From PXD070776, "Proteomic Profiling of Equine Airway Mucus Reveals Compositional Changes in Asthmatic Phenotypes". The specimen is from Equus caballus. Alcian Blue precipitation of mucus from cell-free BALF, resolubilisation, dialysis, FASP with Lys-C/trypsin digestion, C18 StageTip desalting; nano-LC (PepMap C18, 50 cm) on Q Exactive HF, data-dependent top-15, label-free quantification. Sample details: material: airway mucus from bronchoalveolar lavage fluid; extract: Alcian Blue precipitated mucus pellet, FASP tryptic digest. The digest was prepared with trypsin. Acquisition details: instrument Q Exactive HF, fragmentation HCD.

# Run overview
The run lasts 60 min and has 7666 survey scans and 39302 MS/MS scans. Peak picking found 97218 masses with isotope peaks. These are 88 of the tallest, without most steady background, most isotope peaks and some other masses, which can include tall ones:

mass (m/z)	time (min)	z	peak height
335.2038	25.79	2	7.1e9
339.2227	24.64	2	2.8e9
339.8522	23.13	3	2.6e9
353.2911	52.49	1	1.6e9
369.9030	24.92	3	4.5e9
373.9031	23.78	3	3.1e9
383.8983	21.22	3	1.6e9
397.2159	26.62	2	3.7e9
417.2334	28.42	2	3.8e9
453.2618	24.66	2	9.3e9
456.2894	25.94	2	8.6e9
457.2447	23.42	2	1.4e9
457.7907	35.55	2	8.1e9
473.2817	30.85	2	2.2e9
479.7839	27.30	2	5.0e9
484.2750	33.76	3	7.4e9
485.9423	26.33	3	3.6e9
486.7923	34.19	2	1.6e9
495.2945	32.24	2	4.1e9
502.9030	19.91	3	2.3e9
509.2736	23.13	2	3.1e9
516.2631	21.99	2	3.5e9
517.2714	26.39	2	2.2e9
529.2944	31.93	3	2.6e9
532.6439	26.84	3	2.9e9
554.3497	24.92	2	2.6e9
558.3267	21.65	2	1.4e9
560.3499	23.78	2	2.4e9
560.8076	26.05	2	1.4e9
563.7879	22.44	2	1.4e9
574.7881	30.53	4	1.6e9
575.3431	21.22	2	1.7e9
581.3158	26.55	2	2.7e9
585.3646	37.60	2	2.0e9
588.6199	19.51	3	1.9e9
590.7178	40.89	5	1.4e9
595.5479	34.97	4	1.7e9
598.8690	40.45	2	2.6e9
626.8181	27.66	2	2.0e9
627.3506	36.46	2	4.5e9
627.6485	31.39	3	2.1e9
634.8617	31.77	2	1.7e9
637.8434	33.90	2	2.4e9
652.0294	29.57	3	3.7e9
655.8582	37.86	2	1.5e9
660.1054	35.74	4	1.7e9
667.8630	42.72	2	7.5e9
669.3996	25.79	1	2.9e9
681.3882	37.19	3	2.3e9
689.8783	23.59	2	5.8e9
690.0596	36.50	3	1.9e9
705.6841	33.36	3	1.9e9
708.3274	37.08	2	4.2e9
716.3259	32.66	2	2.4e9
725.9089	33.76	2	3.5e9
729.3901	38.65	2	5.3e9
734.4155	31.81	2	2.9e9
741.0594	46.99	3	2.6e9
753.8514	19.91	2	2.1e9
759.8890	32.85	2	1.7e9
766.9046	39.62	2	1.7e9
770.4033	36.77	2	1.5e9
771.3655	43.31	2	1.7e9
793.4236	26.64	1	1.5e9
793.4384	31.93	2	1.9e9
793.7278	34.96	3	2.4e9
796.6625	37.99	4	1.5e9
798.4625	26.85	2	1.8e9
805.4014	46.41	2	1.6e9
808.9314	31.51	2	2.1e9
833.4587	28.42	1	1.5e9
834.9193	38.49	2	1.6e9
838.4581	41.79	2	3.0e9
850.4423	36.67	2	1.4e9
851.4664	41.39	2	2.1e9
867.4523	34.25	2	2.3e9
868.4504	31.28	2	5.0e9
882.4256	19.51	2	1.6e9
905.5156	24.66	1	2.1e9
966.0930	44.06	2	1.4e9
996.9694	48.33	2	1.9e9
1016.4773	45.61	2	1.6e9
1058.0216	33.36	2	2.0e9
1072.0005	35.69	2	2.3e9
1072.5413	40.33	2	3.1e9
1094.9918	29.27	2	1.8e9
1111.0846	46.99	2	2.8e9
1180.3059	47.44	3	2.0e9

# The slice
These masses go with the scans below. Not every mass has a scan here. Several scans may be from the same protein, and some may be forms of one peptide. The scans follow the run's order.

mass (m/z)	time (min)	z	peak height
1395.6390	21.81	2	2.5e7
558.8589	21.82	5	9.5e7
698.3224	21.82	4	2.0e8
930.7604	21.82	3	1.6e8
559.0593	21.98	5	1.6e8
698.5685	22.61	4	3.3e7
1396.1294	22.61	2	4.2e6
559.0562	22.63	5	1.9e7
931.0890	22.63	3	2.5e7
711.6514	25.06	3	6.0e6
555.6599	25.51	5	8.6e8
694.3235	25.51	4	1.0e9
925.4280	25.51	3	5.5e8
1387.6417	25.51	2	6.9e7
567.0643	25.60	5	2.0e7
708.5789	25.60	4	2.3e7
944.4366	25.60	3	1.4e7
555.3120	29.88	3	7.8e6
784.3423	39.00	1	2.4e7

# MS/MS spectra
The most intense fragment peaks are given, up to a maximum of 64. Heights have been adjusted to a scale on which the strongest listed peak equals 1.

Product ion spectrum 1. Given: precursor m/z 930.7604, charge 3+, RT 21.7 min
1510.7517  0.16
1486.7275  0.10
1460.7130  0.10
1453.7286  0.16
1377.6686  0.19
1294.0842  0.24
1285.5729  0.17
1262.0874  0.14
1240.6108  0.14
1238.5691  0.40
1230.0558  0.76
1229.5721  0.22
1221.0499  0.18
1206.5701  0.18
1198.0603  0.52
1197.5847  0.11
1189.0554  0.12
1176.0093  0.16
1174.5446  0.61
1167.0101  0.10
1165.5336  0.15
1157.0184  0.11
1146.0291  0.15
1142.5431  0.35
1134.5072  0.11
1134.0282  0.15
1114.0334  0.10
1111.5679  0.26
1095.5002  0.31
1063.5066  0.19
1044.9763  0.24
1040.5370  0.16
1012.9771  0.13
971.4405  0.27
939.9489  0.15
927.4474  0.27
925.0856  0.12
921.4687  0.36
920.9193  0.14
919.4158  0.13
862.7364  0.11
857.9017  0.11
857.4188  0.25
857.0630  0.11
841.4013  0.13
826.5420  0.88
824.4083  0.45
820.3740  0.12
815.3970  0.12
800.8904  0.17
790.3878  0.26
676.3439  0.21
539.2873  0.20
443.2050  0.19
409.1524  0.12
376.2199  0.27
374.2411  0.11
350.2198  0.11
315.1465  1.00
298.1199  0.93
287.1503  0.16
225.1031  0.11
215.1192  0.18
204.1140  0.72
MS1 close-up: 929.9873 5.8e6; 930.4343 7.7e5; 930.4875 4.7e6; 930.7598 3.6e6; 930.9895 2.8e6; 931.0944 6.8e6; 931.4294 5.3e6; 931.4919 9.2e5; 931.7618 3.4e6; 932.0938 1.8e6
Proposed sequence: WQQGTTFTC(cam)GVM(ox)HEALHNHYTQK (secure)
Source protein: Immunoglobulin gamma 1 heavy chain constant region (IGHC1, Q95M34)
Fragment matches: [(287.1503, "a2"), (298.1199, "b2-NH3"), (315.1465, "b2"), (376.2199, "y3"), (409.1524, "int. FTC(cam)"), (443.2050, "b3"), (539.2873, "y4"), (676.3439, "y5"), (790.3878, "y6"), (920.9193, "y15(2+)"), (925.0856, "parent-NH3(3+)"), (927.4474, "y7"), (971.4405, "y16(2+)"), (1012.9771, "y17-CH4SO(2+)"), (1040.5370, "y8"), (1044.9763, "y17(2+)"), (1063.5066, "y18-CH4SO(2+)"), (1095.5002, "y18(2+)"), (1111.5679, "y9"), (1142.5431, "y20-CH4SO(2+)"), (1146.0291, "y19(2+)"), (1165.5336, "y20-H2O(2+)"), (1174.5446, "y20(2+)"), (1206.5701, "y21-CH4SO(2+)"), (1230.0558, "y21-NH3(2+)"), (1238.5691, "y21(2+)"), (1240.6108, "y10"), (1294.0842, "y22-NH3(2+)"), (1377.6686, "y11"), (1460.7130, "y12-CH4SO")]

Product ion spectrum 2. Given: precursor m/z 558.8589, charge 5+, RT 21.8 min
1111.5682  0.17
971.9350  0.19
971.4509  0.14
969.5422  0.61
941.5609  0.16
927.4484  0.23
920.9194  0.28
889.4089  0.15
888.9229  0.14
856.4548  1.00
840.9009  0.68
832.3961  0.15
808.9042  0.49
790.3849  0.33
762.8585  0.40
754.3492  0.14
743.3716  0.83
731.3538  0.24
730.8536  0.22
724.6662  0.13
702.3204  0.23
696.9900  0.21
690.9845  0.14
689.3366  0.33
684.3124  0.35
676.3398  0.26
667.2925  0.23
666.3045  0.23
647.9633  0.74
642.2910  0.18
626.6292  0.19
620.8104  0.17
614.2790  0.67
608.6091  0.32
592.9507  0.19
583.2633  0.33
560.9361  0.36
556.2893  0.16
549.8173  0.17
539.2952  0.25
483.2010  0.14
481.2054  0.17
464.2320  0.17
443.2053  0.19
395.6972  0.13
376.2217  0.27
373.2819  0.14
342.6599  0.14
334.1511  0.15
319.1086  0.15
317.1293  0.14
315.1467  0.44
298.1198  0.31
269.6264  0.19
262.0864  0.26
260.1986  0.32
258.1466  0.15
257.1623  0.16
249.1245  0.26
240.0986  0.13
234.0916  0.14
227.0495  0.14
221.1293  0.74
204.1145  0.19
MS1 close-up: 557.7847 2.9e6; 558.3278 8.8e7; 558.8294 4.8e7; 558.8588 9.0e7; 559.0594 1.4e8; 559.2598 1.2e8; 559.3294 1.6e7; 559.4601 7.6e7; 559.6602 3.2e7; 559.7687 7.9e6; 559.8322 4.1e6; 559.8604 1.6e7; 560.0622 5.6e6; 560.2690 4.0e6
Same neutral mass as scan 1, in a different charge state and at about the same time. Recurring here: scan 1's b3, y3, y5, y6, y7, y9, y15(2+) and y16(2+).
Proposed sequence: WQQGTTFTC(cam)GVM(ox)HEALHNHYTQK (secure)
Source protein: Immunoglobulin gamma 1 heavy chain constant region (IGHC1, Q95M34)
Fragment matches: [(221.1293, "int. TF-CO"), (234.0916, "int. TC(cam)-CO"), (249.1245, "int. TF"), (257.1623, "y2-H2O"), (258.1466, "y2-NH3"), (262.0864, "int. TC(cam)"), (298.1198, "b2-NH3"), (315.1467, "b2"), (317.1293, "int. C(cam)GV"), (319.1086, "int. TC(cam)G"), (376.2217, "y3"), (395.6972, "y6(2+)"), (443.2053, "b3"), (464.2320, "y7(2+)"), (483.2010, "b4-NH3"), (556.2893, "y9(2+)"), (560.9361, "y14(3+)"), (583.2633, "b5-H2O"), (614.2790, "y15(3+)"), (620.8104, "y10(2+)"), (647.9633, "y16(3+)"), (676.3398, "y5"), (684.3124, "b6-H2O"), (689.3366, "y11(2+)"), (696.9900, "y17(3+)"), (702.3204, "b6"), (730.8536, "y12-CH4SO(2+)"), (731.3538, "y12-CH4SO(2+) M+1"), (754.3492, "y12-NH3(2+)"), (762.8585, "y12(2+)"), (790.3849, "y6"), (808.9042, "y14-CH4SO(2+)"), (832.3961, "y14-NH3(2+)"), (840.9009, "y14(2+)"), (888.9229, "y15-CH4SO(2+)"), (920.9194, "y15(2+)"), (927.4484, "y7"), (971.4509, "y16(2+)"), (1111.5682, "y9")]
Likely co-fragmented peptide: RQESLELIK (2+, m/z 558.33): y2 260.1986, y3 373.2819, b6 743.3716, b7 856.4548, b8 969.5422

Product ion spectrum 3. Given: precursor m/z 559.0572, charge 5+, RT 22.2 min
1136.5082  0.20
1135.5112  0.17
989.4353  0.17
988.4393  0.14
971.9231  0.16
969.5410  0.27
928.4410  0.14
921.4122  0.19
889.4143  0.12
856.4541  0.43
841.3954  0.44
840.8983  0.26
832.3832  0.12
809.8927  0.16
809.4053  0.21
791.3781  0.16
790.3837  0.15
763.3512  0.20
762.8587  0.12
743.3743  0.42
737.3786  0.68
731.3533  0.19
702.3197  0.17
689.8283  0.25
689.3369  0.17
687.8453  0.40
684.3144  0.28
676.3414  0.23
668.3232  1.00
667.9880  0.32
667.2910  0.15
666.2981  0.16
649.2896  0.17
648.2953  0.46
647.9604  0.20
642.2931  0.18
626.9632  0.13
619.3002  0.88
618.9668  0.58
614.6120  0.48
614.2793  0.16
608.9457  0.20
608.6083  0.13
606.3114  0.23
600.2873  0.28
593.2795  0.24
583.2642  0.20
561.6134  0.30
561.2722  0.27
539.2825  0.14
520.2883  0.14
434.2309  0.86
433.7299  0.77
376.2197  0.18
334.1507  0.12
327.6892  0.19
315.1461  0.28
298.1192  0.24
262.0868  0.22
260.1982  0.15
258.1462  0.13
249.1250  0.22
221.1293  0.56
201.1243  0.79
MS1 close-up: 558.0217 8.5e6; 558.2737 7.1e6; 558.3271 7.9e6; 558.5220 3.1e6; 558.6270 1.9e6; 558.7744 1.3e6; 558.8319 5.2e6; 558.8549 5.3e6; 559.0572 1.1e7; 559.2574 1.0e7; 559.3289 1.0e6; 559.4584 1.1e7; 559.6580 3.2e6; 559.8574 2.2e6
Against scan 1, the neutral mass is about 0.99 Da heavier. The peaks in common include that scan's b2, y3, y4 and y5. Shifted by that mass, divided by the ion's charge: that scan's y6 to 791.3781, y7 to 928.4410, y15(2+) to 921.4122, y16(2+) to 971.9231.
Proposed sequence: WQQGTTFTC(cam)GVM(ox)HEALHN(deam)HYTQK (probable)
Source protein: Immunoglobulin gamma 1 heavy chain constant region (IGHC1, Q95M34)
Fragment matches: [(258.1462, "y2-NH3"), (298.1192, "b2-NH3"), (315.1461, "b2"), (376.2197, "y3"), (539.2825, "y4"), (561.2722, "y14(3+)"), (583.2642, "b5-H2O"), (614.6120, "y15(3+)"), (648.2953, "y16(3+)"), (676.3414, "y5"), (684.3144, "b6-H2O"), (689.8283, "y11(2+)"), (702.3197, "b6"), (731.3533, "y12-CH4SO(2+)"), (763.3512, "y12(2+)"), (791.3781, "y6"), (832.3832, "y14-H2O(2+)"), (841.3954, "y14(2+)"), (889.4143, "y15-CH4SO(2+)"), (921.4122, "y15(2+)"), (928.4410, "y7"), (971.9231, "y16(2+)")]

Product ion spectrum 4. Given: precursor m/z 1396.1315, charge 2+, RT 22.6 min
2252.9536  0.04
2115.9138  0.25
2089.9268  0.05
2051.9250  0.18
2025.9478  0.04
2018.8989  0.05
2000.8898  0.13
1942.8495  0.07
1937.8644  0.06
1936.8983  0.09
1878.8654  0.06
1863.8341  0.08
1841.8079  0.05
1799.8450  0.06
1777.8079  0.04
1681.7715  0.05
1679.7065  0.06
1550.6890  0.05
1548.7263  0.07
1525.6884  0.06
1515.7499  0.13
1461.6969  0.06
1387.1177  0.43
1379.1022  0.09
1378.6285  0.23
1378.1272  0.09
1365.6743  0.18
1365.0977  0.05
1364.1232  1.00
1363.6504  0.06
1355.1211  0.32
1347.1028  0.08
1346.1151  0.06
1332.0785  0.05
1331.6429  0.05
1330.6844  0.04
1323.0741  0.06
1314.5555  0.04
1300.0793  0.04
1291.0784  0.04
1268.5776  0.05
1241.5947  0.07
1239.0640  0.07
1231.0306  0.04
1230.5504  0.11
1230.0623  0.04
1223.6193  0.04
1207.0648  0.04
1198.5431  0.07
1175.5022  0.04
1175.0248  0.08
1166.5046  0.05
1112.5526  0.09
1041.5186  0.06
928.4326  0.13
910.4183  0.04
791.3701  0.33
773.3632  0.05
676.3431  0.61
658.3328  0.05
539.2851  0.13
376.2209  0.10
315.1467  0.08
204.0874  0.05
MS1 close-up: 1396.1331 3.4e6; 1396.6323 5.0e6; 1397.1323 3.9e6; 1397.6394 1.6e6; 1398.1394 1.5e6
The same neutral mass as scan 3, at another charge and at about the same time. Shared peaks include scan 3's b2, y3, y4, y5, y6 and y7.
Proposed sequence: WQQGTTFTC(cam)GVM(ox)HEALHN(deam)HYTQK (secure)
Source protein: Immunoglobulin gamma 1 heavy chain constant region (IGHC1, Q95M34)
Fragment matches: [(315.1467, "b2"), (376.2209, "y3"), (539.2851, "y4"), (658.3328, "y5-H2O"), (676.3431, "y5"), (773.3632, "y6-H2O"), (791.3701, "y6"), (910.4183, "y7-H2O"), (928.4326, "y7"), (1041.5186, "y8"), (1112.5526, "y9"), (1166.5046, "y20-NH3(2+)"), (1175.0248, "y20(2+)"), (1207.0648, "y21-CH4SO(2+)"), (1230.0623, "y21-H2O(2+)"), (1230.5504, "y21-NH3(2+)"), (1239.0640, "y21(2+)"), (1241.5947, "y10"), (1314.5555, "b22-NH3(2+)"), (1323.0741, "b22(2+)"), (1364.1232, "parent-CH4SO(2+)"), (1387.1177, "parent-H2O(2+)"), (1461.6969, "y12-CH4SO"), (1525.6884, "y12"), (1679.7065, "b14"), (1681.7715, "y14"), (1777.8079, "y15-CH4SO"), (1841.8079, "y15"), (1863.8341, "b16"), (1878.8654, "y16-CH4SO"), (1942.8495, "y16"), (2000.8898, "b17"), (2089.9268, "y17"), (2115.9138, "b18"), (2252.9536, "b19")]

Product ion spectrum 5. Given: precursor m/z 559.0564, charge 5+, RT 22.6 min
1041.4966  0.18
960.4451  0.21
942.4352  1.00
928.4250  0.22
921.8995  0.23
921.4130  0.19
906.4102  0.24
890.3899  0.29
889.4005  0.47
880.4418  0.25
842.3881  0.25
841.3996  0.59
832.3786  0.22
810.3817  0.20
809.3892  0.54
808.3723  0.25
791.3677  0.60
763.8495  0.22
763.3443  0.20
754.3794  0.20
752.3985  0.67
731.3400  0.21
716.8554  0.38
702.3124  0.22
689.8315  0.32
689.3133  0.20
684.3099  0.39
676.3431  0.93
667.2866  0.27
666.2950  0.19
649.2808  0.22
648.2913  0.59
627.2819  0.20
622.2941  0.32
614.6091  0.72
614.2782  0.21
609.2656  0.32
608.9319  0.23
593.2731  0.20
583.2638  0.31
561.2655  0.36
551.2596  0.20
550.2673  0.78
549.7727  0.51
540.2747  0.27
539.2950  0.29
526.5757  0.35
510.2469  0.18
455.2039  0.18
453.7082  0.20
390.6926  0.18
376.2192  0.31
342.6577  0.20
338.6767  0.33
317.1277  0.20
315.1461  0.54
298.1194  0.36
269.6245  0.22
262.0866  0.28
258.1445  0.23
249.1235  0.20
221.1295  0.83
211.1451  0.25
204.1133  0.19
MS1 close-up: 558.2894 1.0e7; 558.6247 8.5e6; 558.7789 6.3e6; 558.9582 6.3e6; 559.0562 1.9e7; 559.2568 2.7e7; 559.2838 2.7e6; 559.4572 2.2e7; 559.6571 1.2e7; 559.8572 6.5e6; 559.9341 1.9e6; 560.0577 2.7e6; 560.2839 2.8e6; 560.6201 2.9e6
The same neutral mass as scan 4, in a different charge state and at about the same time. Recurring here: that scan's b2, y3, y5, y6, y7 and y8.
Proposed sequence: WQQGTTFTC(cam)GVM(ox)HEALHN(deam)HYTQK (secure)
Source protein: Immunoglobulin gamma 1 heavy chain constant region (IGHC1, Q95M34)
Fragment matches: [(258.1445, "y2-NH3"), (298.1194, "b2-NH3"), (315.1461, "b2"), (317.1277, "int. C(cam)GV"), (338.6767, "y5(2+)"), (376.2192, "y3"), (561.2655, "y14(3+)"), (583.2638, "b5-H2O"), (614.6091, "y15(3+)"), (648.2913, "y16(3+)"), (676.3431, "y5"), (684.3099, "b6-H2O"), (689.8315, "y11(2+)"), (702.3124, "b6"), (763.3443, "y12(2+)"), (763.8495, "y12(2+) M+1"), (791.3677, "y6"), (809.3892, "y14-CH4SO(2+)"), (832.3786, "b7-NH3"), (841.3996, "y14(2+)"), (921.4130, "y15(2+)"), (928.4250, "y7"), (1041.4966, "y8")]

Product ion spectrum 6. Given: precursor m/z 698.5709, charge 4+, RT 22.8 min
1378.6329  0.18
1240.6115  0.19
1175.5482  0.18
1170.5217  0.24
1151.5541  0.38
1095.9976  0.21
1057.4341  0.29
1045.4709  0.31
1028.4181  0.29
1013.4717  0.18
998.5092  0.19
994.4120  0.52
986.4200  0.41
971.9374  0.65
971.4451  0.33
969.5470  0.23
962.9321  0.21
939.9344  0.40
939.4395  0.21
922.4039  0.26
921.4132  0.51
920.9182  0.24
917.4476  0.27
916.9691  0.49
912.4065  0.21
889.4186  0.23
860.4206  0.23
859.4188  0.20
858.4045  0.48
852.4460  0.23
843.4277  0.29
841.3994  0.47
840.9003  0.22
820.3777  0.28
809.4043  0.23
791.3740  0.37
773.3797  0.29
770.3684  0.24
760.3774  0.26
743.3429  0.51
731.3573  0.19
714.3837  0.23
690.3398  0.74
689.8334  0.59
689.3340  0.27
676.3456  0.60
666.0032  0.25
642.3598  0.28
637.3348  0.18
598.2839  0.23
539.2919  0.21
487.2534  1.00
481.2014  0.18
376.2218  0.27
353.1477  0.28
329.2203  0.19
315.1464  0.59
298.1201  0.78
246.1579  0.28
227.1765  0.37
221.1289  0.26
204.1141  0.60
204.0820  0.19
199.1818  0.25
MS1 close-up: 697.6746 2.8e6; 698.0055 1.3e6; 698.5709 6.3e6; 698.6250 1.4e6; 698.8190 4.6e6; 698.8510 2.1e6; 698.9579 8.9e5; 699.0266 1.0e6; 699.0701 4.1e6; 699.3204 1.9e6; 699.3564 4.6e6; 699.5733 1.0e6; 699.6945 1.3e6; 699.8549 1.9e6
Same neutral mass as scan 3, at another charge. Recurring here: that scan's y3, y4, y5, y6, y11(2+), y14(2+), y15(2+) and y16(2+).
Proposed sequence: WQQGTTFTC(cam)GVM(ox)HEALHN(deam)HYTQK (secure)
Source protein: Immunoglobulin gamma 1 heavy chain constant region (IGHC1, Q95M34)
Fragment matches: [(298.1201, "b2-NH3"), (315.1464, "b2"), (376.2218, "y3"), (539.2919, "y4"), (676.3456, "y5"), (689.8334, "y11(2+)"), (690.3398, "y11(2+) M+1"), (791.3740, "y6"), (841.3994, "y14(2+)"), (889.4186, "y15-CH4SO(2+)"), (912.4065, "y15-H2O(2+)"), (921.4132, "y15(2+)"), (939.9344, "y16-CH4SO(2+)"), (962.9321, "y16-H2O(2+)"), (971.9374, "y16(2+)"), (1013.4717, "y17-CH4SO(2+)"), (1045.4709, "y17(2+)"), (1095.9976, "y18(2+)")]

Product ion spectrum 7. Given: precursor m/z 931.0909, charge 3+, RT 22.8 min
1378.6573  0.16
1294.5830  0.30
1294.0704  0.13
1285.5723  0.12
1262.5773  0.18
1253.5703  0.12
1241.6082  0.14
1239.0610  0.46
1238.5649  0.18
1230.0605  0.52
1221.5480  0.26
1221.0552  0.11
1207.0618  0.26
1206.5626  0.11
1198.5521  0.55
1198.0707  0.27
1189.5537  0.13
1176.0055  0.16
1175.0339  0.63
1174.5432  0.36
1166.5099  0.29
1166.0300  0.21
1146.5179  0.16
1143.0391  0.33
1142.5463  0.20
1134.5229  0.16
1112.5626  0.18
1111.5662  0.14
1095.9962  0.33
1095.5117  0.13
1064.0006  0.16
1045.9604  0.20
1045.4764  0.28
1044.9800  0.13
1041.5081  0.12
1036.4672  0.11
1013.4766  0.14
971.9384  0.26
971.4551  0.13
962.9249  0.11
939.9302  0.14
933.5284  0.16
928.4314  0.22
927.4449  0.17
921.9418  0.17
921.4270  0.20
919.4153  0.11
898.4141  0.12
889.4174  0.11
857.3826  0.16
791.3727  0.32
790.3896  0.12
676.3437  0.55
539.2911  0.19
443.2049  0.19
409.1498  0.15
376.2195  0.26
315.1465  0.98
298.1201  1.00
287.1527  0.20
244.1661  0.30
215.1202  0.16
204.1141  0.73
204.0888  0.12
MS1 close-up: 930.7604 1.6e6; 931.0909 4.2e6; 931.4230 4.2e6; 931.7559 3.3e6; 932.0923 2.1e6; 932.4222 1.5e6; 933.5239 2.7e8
Same neutral mass as scan 3, at another charge. The peaks in common include that scan's b2, y3, y4, y5, y6, y7, y15(2+) and y16(2+).
Proposed sequence: WQQGTTFTC(cam)GVM(ox)HEALHN(deam)HYTQK (probable)
Source protein: Immunoglobulin gamma 1 heavy chain constant region (IGHC1, Q95M34)
Fragment matches: [(287.1527, "a2"), (298.1201, "b2-NH3"), (315.1465, "b2"), (376.2195, "y3"), (443.2049, "b3"), (539.2911, "y4"), (676.3437, "y5"), (791.3727, "y6"), (889.4174, "y15-CH4SO(2+)"), (921.4270, "y15(2+)"), (928.4314, "y7"), (939.9302, "y16-CH4SO(2+)"), (962.9249, "y16-H2O(2+)"), (971.9384, "y16(2+)"), (1013.4766, "y17-CH4SO(2+)"), (1036.4672, "y17-H2O(2+)"), (1041.5081, "y8"), (1045.4764, "y17(2+)"), (1064.0006, "y18-CH4SO(2+)"), (1095.5117, "y9-NH3"), (1095.9962, "y18(2+)"), (1112.5626, "y9"), (1146.5179, "y19(2+)"), (1166.0300, "y20-H2O(2+)"), (1166.5099, "y20-NH3(2+)"), (1175.0339, "y20(2+)"), (1207.0618, "y21-CH4SO(2+)"), (1230.0605, "y21-H2O(2+)"), (1239.0610, "y21(2+)"), (1241.6082, "y10"), (1294.0704, "y22-H2O(2+)"), (1294.5830, "y22-NH3(2+)"), (1378.6573, "y11")]

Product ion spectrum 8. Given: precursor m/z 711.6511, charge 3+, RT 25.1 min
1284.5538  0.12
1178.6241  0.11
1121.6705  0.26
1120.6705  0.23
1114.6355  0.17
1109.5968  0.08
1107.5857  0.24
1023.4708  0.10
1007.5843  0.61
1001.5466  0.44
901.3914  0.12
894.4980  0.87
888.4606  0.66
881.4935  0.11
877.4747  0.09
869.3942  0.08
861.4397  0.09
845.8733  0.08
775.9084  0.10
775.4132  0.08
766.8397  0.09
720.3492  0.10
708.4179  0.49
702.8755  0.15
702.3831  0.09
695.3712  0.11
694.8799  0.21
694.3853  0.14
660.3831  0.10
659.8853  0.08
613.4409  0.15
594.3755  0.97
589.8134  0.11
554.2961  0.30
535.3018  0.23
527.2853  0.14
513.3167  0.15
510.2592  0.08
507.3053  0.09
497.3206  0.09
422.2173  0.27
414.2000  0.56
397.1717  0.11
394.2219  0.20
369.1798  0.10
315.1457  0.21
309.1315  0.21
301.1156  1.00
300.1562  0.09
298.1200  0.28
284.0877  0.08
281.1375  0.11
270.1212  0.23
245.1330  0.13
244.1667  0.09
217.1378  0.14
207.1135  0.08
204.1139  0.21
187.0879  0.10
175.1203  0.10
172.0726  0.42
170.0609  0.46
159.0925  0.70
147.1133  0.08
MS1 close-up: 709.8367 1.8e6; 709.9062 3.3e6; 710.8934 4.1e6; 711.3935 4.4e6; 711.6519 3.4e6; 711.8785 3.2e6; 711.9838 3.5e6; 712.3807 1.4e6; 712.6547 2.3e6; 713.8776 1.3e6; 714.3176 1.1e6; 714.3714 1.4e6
Relative to scan 1, this peptide measures about 657.33 Da lighter. Recurring here: that scan's b2. Moved by the same mass, divided by the ion's charge: scan 1's y7 to 270.1212 (y2 here), y11 to 720.3492 (y6 here), y18(2+) to 766.8397 (y13(2+) here), y20(2+) to 845.8733 (y15(2+) here).
Proposed sequence: WQQGTTFTC(cam)GVM(ox)HEALHN (probable)
Source protein: Immunoglobulin gamma 1 heavy chain constant region (IGHC1, Q95M34)
Fragment matches: [(159.0925, "imm. W"), (270.1212, "y2"), (298.1200, "b2-NH3"), (315.1457, "b2"), (720.3492, "y6"), (766.8397, "y13(2+)"), (845.8733, "y15(2+)"), (901.3914, "y16-NH3(2+)"), (1023.4708, "y9"), (1284.5538, "y11")]

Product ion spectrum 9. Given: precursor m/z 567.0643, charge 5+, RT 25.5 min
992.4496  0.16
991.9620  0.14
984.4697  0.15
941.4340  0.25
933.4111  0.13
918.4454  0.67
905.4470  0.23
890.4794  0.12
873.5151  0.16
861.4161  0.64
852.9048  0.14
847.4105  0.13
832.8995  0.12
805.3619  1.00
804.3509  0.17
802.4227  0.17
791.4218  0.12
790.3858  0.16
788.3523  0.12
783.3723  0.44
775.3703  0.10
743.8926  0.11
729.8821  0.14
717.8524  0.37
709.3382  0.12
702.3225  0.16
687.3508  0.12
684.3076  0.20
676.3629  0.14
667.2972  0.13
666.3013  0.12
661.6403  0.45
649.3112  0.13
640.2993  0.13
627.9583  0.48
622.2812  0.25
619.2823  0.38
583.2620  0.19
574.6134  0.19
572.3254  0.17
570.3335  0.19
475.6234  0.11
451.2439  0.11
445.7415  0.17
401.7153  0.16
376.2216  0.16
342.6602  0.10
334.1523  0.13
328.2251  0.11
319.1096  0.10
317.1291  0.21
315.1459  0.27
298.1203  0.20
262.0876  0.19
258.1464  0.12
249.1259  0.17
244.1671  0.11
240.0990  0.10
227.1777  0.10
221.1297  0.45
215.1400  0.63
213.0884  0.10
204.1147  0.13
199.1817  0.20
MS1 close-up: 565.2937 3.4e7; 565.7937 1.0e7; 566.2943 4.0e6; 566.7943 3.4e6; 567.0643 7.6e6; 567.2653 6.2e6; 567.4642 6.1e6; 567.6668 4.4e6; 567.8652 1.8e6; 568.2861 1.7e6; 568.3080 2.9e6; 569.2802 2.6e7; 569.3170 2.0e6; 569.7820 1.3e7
Proposed sequence: WQQGTTFTC(cam)GVMHEALHNH(cam)YTQK (uncertain); alternatively WQQGTTFTC(cam)GVMHEALH(cam)NHYTQK (outside chance)
Localization is not certain.
Source protein: Immunoglobulin gamma 1 heavy chain constant region (IGHC1, Q95M34), if the peptide is right
Fragment matches for the first candidate: [(258.1464, "y2-NH3"), (298.1203, "b2-NH3"), (315.1459, "b2"), (317.1291, "int. C(cam)GV"), (319.1096, "int. TC(cam)G"), (376.2216, "y3"), (574.6134, "y14(3+)"), (583.2620, "b5-H2O"), (627.9583, "y15(3+)"), (661.6403, "y16(3+)"), (684.3076, "b6-H2O"), (702.3225, "b6"), (709.3382, "y11-NH3(2+)"), (717.8524, "y11(2+)"), (783.3723, "y12(2+)"), (832.8995, "y13(2+)"), (847.4105, "y6"), (852.9048, "y14-NH3(2+)"), (861.4161, "y14(2+)"), (933.4111, "b8-NH3"), (941.4340, "y15(2+)"), (984.4697, "y7"), (991.9620, "y16(2+)")]

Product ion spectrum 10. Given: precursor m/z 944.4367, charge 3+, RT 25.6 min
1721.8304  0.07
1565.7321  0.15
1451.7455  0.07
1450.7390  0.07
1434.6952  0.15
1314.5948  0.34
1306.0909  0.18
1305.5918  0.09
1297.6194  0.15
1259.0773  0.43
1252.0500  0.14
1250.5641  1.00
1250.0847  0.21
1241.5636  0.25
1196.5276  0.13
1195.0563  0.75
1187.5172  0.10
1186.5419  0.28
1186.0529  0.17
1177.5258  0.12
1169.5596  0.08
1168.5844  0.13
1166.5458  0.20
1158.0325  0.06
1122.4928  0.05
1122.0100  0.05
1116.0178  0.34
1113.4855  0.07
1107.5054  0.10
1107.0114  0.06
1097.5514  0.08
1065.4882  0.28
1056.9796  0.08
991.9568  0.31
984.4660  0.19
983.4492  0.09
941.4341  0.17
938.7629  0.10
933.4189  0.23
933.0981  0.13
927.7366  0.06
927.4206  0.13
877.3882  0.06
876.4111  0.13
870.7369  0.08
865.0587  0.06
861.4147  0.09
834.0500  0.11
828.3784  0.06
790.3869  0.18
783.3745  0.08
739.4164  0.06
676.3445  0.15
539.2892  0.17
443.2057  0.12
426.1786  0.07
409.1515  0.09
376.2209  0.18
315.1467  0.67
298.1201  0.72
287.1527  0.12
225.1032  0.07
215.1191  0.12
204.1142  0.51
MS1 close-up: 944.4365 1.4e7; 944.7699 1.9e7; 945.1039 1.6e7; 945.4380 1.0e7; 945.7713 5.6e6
Against scan 1, the neutral mass is about 41.03 Da heavier. The peaks in common include scan 1's b2, b3, y3, y4, y5 and y6. Moved by the same mass, divided by the ion's charge: that scan's y15(2+) to 941.4341, y16(2+) to 991.9568, y17(2+) to 1065.4882, y18(2+) to 1116.0178, y19(2+) to 1166.5458.
Proposed sequence: WQQGTTFTC(cam)GVMHEALH(cam)NHYTQK (probable)
Source protein: Immunoglobulin gamma 1 heavy chain constant region (IGHC1, Q95M34)
Fragment matches: [(287.1527, "a2"), (298.1201, "b2-NH3"), (315.1467, "b2"), (376.2209, "y3"), (426.1786, "b3-NH3"), (443.2057, "b3"), (539.2892, "y4"), (676.3445, "y5"), (783.3745, "y12(2+)"), (790.3869, "y6"), (861.4147, "y14(2+)"), (933.4189, "b8-NH3"), (938.7629, "parent-NH3(3+)"), (941.4341, "y15(2+)"), (983.4492, "y16-NH3(2+)"), (984.4660, "y7"), (991.9568, "y16(2+)"), (1056.9796, "y17-NH3(2+)"), (1065.4882, "y17(2+)"), (1097.5514, "y8"), (1107.0114, "y18-H2O(2+)"), (1107.5054, "y18-NH3(2+)"), (1116.0178, "y18(2+)"), (1158.0325, "y19-NH3(2+)"), (1166.5458, "y19(2+)"), (1168.5844, "y9"), (1186.0529, "y20-H2O(2+)"), (1186.5419, "y20-NH3(2+)"), (1195.0563, "y20(2+)"), (1250.0847, "y21-H2O(2+)"), (1250.5641, "y21-NH3(2+)"), (1259.0773, "y21(2+)"), (1297.6194, "y10"), (1314.5948, "y22-NH3(2+)"), (1434.6952, "y11"), (1565.7321, "y12"), (1721.8304, "y14")]

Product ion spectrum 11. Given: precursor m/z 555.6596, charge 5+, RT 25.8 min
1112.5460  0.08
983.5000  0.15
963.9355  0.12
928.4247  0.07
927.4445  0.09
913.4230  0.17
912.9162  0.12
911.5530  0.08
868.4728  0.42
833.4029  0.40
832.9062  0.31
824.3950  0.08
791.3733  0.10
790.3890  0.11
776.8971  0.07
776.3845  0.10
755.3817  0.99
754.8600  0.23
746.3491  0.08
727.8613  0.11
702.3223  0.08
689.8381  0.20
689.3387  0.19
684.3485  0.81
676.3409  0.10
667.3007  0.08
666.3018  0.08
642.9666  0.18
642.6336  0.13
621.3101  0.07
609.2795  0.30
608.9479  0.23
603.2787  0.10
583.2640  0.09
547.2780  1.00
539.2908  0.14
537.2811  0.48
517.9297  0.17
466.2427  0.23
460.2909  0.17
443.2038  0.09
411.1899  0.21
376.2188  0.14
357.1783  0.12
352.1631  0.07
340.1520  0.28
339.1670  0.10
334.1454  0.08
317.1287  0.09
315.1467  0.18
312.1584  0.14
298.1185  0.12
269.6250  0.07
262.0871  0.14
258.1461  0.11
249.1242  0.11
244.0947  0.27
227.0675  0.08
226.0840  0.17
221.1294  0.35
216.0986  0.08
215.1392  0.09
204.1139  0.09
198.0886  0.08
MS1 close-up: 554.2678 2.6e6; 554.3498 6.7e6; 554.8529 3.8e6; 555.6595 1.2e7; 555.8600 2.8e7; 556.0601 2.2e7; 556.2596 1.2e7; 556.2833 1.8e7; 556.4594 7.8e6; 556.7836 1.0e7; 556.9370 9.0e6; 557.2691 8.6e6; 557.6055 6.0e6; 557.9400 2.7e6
Against scan 10, the neutral mass is about 57.03 Da lighter. Shared peaks include scan 10's b2, b3, y3, y4, y5 and y6. Shifted by that mass, divided by the ion's charge: that scan's y7 to 927.4445, y12(2+) to 754.8600, y14(2+) to 832.9062, y15(2+) to 912.9162.
Proposed sequence: WQQGTTFTC(cam)GVMHEALHNHYTQK (secure)
Source protein: Immunoglobulin gamma 1 heavy chain constant region (IGHC1, Q95M34)
Fragment matches: [(258.1461, "y2-NH3"), (298.1185, "b2-NH3"), (315.1467, "b2"), (317.1287, "int. C(cam)GV"), (376.2188, "y3"), (443.2038, "b3"), (539.2908, "y4"), (547.2780, "y9-H2O(2+)"), (583.2640, "b5-H2O"), (608.9479, "y15(3+)"), (609.2795, "y15(3+) M+1"), (642.6336, "y16(3+)"), (642.9666, "y16(3+) M+1"), (676.3409, "y5"), (689.3387, "y11(2+)"), (689.8381, "y11(2+) M+1"), (702.3223, "b6"), (746.3491, "y12-NH3(2+)"), (754.8600, "y12(2+)"), (790.3890, "y6"), (824.3950, "y14-NH3(2+)"), (832.9062, "y14(2+)"), (833.4029, "y14(2+) M+1"), (912.9162, "y15(2+)"), (913.4230, "y15(2+) M+1"), (927.4445, "y7")]
Likely co-fragmented peptide: QDIAFAYQR (2+, m/z 556.28): b2 244.0947, b3 357.1783, y3 466.2427, y4 537.2811, y5 684.3485, y6 755.3817, y7 868.4728, y8 983.5000

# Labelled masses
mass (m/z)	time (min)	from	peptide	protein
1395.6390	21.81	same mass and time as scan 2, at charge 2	WQQGTTFTC(cam)GVM(ox)HEALHNHYTQK	IGHC1
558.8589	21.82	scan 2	WQQGTTFTC(cam)GVM(ox)HEALHNHYTQK	IGHC1
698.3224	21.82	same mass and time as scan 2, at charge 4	WQQGTTFTC(cam)GVM(ox)HEALHNHYTQK	IGHC1
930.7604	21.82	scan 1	WQQGTTFTC(cam)GVM(ox)HEALHNHYTQK	IGHC1
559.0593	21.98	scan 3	WQQGTTFTC(cam)GVM(ox)HEALHN(deam)HYTQK	IGHC1
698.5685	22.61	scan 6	WQQGTTFTC(cam)GVM(ox)HEALHN(deam)HYTQK	IGHC1
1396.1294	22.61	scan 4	WQQGTTFTC(cam)GVM(ox)HEALHN(deam)HYTQK	IGHC1
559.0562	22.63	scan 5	WQQGTTFTC(cam)GVM(ox)HEALHN(deam)HYTQK	IGHC1
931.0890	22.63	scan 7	WQQGTTFTC(cam)GVM(ox)HEALHN(deam)HYTQK	IGHC1
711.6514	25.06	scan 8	WQQGTTFTC(cam)GVM(ox)HEALHN	IGHC1
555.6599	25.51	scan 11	WQQGTTFTC(cam)GVMHEALHNHYTQK	IGHC1
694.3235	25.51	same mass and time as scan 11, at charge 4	WQQGTTFTC(cam)GVMHEALHNHYTQK	IGHC1
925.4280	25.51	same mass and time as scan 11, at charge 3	WQQGTTFTC(cam)GVMHEALHNHYTQK	IGHC1
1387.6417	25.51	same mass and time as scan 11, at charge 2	WQQGTTFTC(cam)GVMHEALHNHYTQK	IGHC1
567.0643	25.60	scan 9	WQQGTTFTC(cam)GVMHEALHNH(cam)YTQK (only a guess)	IGHC1, if the peptide is right
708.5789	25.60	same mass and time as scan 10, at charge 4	WQQGTTFTC(cam)GVMHEALH(cam)NHYTQK	IGHC1
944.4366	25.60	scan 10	WQQGTTFTC(cam)GVMHEALH(cam)NHYTQK	IGHC1
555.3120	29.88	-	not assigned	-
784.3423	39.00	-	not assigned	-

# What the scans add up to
- Scans 1, 2, 3, 4, 5, 6, 7, 8, 10 and 11: 2 peptides of Immunoglobulin gamma 1 heavy chain constant region (IGHC1, Q95M34). These scans cover residues 307-329 of its 337 residues. Scan 9 may belong here too.